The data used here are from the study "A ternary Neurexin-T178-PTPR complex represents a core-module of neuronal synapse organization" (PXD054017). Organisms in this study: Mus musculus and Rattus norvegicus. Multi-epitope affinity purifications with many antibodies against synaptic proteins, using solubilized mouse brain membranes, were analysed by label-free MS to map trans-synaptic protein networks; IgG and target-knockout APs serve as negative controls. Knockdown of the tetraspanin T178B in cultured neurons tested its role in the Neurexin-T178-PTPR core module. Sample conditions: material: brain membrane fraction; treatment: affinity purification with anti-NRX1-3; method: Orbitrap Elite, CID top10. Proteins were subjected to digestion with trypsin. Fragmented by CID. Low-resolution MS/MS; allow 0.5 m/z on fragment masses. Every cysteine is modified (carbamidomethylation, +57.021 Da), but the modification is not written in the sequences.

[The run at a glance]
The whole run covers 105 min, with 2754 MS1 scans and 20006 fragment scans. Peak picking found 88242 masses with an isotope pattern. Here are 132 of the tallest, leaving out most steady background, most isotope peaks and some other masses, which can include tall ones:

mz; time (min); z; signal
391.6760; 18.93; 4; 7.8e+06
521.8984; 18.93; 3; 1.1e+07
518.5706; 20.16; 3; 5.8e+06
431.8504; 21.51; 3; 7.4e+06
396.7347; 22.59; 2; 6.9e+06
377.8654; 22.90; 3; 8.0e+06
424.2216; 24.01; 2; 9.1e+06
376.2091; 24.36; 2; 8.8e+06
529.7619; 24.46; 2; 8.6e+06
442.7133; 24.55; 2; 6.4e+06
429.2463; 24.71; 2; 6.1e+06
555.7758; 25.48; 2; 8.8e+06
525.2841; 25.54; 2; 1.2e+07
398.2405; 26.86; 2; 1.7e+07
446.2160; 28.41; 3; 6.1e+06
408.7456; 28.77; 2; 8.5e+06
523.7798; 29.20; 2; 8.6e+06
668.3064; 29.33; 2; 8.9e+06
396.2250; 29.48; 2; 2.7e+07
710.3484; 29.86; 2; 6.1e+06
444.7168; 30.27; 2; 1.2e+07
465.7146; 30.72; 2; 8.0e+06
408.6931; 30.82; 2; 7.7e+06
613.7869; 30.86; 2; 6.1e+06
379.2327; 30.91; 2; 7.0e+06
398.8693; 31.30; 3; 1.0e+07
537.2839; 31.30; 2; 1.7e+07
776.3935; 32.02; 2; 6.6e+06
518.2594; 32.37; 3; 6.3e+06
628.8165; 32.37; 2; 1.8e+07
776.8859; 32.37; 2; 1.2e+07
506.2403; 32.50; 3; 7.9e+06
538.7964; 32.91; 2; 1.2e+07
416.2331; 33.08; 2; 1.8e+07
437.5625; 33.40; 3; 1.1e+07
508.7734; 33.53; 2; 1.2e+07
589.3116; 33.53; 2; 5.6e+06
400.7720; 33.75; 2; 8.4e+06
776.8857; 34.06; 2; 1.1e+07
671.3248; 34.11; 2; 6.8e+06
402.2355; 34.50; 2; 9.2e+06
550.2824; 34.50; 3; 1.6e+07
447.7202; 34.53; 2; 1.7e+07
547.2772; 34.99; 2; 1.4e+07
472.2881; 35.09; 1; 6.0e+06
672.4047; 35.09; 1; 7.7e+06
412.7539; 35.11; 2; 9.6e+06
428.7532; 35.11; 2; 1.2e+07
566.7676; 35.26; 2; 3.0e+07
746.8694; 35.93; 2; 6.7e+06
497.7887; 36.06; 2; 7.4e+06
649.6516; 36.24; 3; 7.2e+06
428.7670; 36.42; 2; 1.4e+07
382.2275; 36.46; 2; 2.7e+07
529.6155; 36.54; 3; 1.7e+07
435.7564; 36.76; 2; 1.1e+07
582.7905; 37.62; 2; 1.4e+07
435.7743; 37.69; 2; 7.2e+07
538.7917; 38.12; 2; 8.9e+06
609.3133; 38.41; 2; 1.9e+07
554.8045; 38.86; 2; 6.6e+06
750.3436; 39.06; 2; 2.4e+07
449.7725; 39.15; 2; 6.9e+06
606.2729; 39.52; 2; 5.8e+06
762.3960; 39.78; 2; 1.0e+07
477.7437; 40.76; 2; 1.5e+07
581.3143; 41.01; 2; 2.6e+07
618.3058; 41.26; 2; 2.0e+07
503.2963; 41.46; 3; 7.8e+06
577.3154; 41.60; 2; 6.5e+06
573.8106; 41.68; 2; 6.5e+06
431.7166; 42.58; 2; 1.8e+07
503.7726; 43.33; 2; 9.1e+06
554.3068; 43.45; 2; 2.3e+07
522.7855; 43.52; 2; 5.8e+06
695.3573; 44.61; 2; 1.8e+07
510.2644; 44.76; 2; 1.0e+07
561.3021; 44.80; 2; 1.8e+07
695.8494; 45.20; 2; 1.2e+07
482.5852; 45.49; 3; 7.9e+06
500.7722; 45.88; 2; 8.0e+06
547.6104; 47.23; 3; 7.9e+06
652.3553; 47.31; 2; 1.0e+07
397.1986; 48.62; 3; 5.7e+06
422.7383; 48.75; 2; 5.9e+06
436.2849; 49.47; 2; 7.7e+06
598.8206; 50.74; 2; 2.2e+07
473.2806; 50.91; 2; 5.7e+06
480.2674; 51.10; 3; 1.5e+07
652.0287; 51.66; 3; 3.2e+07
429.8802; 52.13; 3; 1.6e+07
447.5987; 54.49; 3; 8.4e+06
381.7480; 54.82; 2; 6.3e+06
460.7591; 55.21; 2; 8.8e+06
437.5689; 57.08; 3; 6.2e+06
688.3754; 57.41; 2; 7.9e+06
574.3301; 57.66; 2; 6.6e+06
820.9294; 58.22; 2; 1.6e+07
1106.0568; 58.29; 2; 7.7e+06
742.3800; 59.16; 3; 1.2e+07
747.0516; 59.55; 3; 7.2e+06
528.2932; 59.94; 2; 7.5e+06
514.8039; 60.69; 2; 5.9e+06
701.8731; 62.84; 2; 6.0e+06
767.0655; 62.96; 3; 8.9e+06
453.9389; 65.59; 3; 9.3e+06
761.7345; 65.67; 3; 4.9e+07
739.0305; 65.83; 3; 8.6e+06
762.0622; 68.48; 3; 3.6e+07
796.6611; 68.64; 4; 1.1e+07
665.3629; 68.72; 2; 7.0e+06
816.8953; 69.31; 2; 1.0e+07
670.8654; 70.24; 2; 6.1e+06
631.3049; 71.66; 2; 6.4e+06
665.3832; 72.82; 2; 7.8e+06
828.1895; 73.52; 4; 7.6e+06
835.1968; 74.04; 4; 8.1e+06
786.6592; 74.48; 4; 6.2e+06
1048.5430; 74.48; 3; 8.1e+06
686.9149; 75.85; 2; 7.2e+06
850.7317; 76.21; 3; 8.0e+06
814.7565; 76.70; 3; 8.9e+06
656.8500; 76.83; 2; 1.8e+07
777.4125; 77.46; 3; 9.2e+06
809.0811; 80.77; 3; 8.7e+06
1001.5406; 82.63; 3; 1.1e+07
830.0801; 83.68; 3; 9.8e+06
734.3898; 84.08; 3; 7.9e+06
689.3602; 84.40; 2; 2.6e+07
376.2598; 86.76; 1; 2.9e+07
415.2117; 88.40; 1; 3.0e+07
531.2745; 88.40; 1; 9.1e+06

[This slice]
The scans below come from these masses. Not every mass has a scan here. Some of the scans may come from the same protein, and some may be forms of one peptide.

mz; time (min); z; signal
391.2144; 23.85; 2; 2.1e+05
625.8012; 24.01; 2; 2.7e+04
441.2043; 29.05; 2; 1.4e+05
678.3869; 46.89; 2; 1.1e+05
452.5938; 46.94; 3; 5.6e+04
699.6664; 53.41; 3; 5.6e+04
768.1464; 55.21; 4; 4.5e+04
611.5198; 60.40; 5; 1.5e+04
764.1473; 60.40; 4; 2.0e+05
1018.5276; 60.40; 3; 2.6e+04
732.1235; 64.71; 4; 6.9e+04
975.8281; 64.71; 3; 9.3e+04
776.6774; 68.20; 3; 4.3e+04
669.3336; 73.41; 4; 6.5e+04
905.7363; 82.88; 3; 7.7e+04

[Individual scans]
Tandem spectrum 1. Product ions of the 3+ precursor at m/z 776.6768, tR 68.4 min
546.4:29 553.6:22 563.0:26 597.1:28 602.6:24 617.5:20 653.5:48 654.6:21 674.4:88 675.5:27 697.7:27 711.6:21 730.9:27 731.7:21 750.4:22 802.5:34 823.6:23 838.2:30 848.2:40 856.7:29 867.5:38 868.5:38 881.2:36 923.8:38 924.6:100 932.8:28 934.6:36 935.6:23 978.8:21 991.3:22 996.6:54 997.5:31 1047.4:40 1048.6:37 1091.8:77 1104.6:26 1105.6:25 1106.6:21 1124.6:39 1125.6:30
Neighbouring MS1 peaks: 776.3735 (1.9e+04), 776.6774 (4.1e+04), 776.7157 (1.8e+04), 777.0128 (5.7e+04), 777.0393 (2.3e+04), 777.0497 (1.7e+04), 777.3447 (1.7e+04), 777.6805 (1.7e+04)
Matched peaks:
546.4 y4
617.5 y5 +A
674.4 y6 +G
802.5 y7 +Q
856.7 b15++
991.3 y17++ or b8
675.5 y6 13C
Rank 1: AFEDWLNDDLGSYQGAQENR
Probability: 70%

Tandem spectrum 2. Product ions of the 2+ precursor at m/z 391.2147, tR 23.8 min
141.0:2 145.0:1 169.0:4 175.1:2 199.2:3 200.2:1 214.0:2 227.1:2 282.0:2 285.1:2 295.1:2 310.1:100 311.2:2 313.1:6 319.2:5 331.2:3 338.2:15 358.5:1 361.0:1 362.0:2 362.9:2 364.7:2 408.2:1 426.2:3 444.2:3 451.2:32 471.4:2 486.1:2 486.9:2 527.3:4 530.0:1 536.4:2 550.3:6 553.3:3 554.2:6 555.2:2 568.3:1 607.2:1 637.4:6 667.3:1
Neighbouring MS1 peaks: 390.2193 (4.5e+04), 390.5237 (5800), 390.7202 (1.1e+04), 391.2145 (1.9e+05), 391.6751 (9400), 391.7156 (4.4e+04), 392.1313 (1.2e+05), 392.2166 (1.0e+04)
Matched peaks:
338.2 y2 +YR
451.2 y3 +L
550.3 y4 +V
637.4 y5 +S
319.2 y5++
331.2 b4
444.2 b5 +L
310.1 y5-H2O++
214.0 b3-H2O
313.1 b4-H2O
426.2 b5-H2O
Rank 1: GSSVLYR
Probability: 99%

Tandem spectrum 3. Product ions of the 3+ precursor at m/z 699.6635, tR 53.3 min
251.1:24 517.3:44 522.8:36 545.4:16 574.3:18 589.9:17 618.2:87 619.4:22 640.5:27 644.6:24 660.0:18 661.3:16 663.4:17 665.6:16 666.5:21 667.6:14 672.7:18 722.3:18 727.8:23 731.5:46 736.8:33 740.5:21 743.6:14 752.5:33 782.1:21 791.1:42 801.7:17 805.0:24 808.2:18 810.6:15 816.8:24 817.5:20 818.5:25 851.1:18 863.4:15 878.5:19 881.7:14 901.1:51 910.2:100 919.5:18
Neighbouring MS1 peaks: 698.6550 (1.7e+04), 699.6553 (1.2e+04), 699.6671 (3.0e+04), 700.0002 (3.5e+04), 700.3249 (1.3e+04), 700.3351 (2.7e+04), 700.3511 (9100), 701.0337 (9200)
Matched peaks:
517.3 y5
731.5 y7 +LT
818.5 y8 +S
919.5 y9 +T
574.3 y11++ +PM
752.5 y14++ +LRS
816.8 y15++ +E
881.7 y16++ +E
910.2 y17++ +G
863.4 b7
589.9 b10++ +SPM
640.5 b11++ +T
740.5 b13++ +SL
791.1 b14++ +T
743.6 y14-H2O++
782.1 b14-H2O++
251.1 a2
618.2 y6 or y12++
Rank 1: DYGEELRSPMTSLTPGESK
Probability: 99%

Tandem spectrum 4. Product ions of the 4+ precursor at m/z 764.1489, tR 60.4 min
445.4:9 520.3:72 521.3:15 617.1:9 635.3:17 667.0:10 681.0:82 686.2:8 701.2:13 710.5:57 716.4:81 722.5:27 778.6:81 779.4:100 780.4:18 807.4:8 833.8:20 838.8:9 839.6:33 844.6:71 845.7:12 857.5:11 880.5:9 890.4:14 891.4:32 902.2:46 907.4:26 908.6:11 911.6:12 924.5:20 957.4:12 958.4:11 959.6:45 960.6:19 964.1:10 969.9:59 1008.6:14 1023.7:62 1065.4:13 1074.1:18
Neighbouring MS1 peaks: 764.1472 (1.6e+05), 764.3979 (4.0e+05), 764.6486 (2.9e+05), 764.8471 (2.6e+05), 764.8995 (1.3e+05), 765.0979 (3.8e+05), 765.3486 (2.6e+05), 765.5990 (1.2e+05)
Matched peaks:
520.3 y4
635.3 y5 +D
722.5 y6 +S
779.4 y7 +G
907.4 y8 +Q
1008.6 y9 +T
681.0 b13++
844.6 b16++ +PVM
902.2 b17++ +D
959.6 b18++ +D
1023.7 b19++ +Q
1074.1 b20++ +T
807.4 b23+++ +QGS
890.4 y8-NH3
521.3 y4 13C
780.4 y7 13C
Rank 1: KALVVTIQEAHGLPVMDDQTQGSDPYIK
Probability: 90%

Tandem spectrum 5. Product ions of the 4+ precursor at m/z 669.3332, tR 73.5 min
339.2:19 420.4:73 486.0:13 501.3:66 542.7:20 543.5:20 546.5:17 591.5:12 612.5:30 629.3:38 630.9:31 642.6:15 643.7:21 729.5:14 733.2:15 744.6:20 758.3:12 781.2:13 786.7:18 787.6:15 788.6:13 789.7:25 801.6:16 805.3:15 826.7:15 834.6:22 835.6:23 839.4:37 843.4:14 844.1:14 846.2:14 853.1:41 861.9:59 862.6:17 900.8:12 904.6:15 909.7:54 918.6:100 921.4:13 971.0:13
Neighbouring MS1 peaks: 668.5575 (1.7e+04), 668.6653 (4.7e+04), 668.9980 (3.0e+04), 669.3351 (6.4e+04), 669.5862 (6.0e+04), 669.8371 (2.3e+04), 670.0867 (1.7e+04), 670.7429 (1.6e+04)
Matched peaks:
501.3 y5
629.3 y6 +Q
839.4 y8 +PL
420.4 y8++
861.9 b15++
918.6 b16++ +L
853.1 b15-H2O++
909.7 b16-H2O++
826.7 y15++ or b14++
Rank 1: SFSMQDLTLIRDEDALPLQGPDGR
Probability: 90%

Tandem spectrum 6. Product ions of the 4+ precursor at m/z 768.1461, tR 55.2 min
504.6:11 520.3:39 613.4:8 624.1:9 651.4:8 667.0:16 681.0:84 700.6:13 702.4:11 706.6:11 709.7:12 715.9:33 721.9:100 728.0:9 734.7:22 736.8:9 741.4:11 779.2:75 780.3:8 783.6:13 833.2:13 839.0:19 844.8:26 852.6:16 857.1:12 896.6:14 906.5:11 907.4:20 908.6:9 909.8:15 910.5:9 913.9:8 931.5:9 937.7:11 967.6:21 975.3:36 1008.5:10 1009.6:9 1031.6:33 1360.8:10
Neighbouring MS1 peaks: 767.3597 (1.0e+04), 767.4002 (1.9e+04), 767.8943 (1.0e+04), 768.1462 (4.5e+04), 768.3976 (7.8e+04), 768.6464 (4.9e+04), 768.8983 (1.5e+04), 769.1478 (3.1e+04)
Relative to scan 4, the neutral mass is about 15.99 Da heavier. Shared peaks include that scan's b13++, y4, y7, y8 and y9. Shifted by that mass, divided by the ion's charge: that scan's b16++ to 852.6, b17++ to 909.8, b18++ to 967.6, b19++ to 1031.6.
Matched peaks:
520.3 y4
779.2 y7 +GSD
907.4 y8 +Q
1008.5 y9 +T
1360.8 b13
681.0 b13++
852.6 b16++ +PVM(ox)
909.8 b17++ +D
967.6 b18++ +D
1031.6 b19++ +Q
721.9 b20+++ +T
783.6 b22+++ +QG
937.7 b26+++
975.3 b27+++ +I
780.3 y7 13C
908.6 y8 13C
Rank 1: KALVVTIQEAHGLPVM(ox)DDQTQGSDPYIK
Probability: 90%

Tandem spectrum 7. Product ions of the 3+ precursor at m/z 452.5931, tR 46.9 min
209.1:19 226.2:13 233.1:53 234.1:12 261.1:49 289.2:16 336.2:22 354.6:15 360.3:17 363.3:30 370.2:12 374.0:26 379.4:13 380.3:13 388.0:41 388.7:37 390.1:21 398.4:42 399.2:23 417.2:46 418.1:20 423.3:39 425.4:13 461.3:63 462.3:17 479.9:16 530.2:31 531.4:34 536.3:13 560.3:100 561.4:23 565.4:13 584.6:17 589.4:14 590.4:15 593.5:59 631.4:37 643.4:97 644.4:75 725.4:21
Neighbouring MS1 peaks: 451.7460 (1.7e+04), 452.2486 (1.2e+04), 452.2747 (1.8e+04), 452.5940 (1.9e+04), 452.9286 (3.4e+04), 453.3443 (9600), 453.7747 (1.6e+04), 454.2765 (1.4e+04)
Matched peaks:
289.2 y3 +AAK
360.3 y4 +A
461.3 y5 +T
560.3 y6 +V
631.4 y7 +A
479.9 y11++
536.3 y12++ +L
593.5 y13++ +N
725.4 b8
363.3 b8++
370.2 a4
462.3 y5 13C
561.4 y6 13C
Rank 1: GLNLAANAAVTAAAK
Probability: 99%

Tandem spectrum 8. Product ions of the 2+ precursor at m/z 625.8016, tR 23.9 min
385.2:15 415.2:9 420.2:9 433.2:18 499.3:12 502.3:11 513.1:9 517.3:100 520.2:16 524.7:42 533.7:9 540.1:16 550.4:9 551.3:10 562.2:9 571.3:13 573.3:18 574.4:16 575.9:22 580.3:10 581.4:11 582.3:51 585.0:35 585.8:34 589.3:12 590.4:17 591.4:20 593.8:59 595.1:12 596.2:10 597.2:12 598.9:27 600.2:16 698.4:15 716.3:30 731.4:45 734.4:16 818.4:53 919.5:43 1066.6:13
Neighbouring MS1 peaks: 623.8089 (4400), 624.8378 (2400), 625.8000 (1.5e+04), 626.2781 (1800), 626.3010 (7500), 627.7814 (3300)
Compared with scan 3, this peptide measures about 846.38 Da lighter. Shared peaks include scan 3's y5, y7, y8 and y9.
Matched peaks:
420.2 y4
517.3 y5 +P
731.4 y7 +LT
818.4 y8 +S
919.5 y9 +T
1066.6 y10 +M(ox)
582.3 y11++ +P
433.2 b4
520.2 b5 +S
734.4 b7 +LT
499.3 y5-H2O
415.2 b4-H2O
716.3 b7-H2O
Rank 1: SPM(ox)TSLTPGESK
Probability: 99%

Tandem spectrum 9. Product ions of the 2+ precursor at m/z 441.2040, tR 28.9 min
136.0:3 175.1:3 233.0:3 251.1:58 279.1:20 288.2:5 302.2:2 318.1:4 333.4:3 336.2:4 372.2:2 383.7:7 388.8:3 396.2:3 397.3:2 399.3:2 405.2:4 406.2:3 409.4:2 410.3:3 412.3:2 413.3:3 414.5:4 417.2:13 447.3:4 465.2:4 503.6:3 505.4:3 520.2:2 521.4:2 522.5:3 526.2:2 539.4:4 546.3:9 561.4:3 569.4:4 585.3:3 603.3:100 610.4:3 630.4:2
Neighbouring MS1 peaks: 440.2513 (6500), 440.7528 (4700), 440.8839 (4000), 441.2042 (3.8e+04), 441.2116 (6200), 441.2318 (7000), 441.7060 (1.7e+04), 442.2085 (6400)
Matched peaks:
175.1 y1 +R
288.2 y2 +L
417.2 y3 +E
546.3 y4 +E
603.3 y5 +G
279.1 b2 +DY
336.2 b3 +G
465.2 b4 +E
399.3 y3-H2O
585.3 y5-H2O
318.1 b3-H2O
251.1 a2
136.0 immonium Y
Rank 1: DYGEELR
Probability: 99%

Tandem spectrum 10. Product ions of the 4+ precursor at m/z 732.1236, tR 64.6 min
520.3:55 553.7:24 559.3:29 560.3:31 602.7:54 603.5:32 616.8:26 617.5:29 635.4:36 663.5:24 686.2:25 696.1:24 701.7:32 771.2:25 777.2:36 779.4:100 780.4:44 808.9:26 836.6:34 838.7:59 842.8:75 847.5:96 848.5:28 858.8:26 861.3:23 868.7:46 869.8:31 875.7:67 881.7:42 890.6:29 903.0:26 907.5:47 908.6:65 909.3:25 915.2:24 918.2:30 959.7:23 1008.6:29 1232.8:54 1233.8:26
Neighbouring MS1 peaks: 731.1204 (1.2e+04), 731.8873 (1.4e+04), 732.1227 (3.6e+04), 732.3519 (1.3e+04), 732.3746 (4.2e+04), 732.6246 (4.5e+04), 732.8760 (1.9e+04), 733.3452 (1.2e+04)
Relative to scan 4, the neutral mass is about 128.10 Da lighter. Recurring here: scan 4's y4, y5, y7, y8 and y9. Moved by the same mass, divided by the ion's charge: scan 4's b13++ to 616.8 (b12++ here), b19++ to 959.7 (b18++ here).
Matched peaks:
520.3 y4
635.4 y5 +D
779.4 y7 +GS
907.5 y8 +Q
1008.6 y9 +T
847.5 y15++
777.2 y21+++
881.7 y24+++ +VTI
560.3 b11++
1232.8 b12 +L
616.8 b12++
959.7 b18++
1233.8 b12 13C
Rank 1: ALVVTIQEAHGLPVMDDQTQGSDPYIK
Probability: 90%

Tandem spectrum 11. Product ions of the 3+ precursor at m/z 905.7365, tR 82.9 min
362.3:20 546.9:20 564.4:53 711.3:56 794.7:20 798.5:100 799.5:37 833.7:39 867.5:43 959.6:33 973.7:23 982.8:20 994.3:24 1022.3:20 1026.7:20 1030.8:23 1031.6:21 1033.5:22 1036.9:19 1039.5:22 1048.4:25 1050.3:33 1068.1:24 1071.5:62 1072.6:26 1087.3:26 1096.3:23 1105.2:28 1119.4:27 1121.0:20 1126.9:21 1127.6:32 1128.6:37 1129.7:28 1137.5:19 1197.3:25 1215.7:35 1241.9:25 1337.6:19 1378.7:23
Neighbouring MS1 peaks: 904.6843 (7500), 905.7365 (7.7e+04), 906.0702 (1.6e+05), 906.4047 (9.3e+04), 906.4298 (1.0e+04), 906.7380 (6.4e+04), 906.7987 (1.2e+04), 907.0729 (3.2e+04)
Matched peaks:
362.3 y4
564.4 y6 +TT
711.3 y7 +F
798.5 y8 +S
1071.5 y10 +WS
1128.6 y11 +G
1215.7 y12 +S
1378.7 y13 +Y
833.7 y16++ +SSL
1048.4 y20++
1105.2 y21++ +L
1137.5 b10
1337.6 b12 +SL
794.7 b14++ +YS
959.6 b17++ +GWS
1126.9 b20++ +SFT
1241.9 b23++ +TGA
1039.5 y20-H2O++
1033.5 b9-NH3
1119.4 b10-H2O
1197.3 b22-H2O++
799.5 y8 13C
1072.6 y10 13C
1129.7 y11 13C
Rank 1: EDDFLNNAMSSLYSGWSSFTTGASK
Probability: 99%

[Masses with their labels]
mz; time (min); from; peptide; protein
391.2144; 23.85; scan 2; GSSVLYR; Reep2
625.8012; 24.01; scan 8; SPM(ox)TSLTPGESK; Syt11
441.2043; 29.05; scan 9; DYGEELR; Syt11 (or a close relative)
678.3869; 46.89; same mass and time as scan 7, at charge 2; GLNLAANAAVTAAAK; Reep2
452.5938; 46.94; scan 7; GLNLAANAAVTAAAK; Reep2
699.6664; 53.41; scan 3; DYGEELRSPMTSLTPGESK; Syt11
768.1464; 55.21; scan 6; KALVVTIQEAHGLPVM(ox)DDQTQGSDPYIK; Syt11
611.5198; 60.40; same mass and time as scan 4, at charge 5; KALVVTIQEAHGLPVMDDQTQGSDPYIK; Syt11
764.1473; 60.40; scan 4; KALVVTIQEAHGLPVMDDQTQGSDPYIK; Syt11
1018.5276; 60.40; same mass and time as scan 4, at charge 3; KALVVTIQEAHGLPVMDDQTQGSDPYIK; Syt11
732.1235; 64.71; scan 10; ALVVTIQEAHGLPVMDDQTQGSDPYIK; Syt11
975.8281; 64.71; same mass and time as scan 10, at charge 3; ALVVTIQEAHGLPVMDDQTQGSDPYIK; Syt11
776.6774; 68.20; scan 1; AFEDWLNDDLGSYQGAQENR (uncertain); Arfgap1, if the peptide is right
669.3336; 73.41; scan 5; SFSMQDLTLIRDEDALPLQGPDGR; Reep2
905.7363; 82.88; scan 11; EDDFLNNAMSSLYSGWSSFTTGASK; Arfgap1

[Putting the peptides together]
- Scans 2, 5 and 7: 3 peptides of Receptor expression-enhancing protein 2 (Reep2, Q8VCD6). These scans cover residues 83-89, 125-139 and 150-173 of its 254 residues.
- Scans 3, 4, 6, 8, 9 and 10: 5 peptides of Synaptotagmin-11 (Syt11, Q9R0N3). These scans cover residues 126-144 and 171-198 of its 430 residues. 1 of the peptides could also come from a close relative.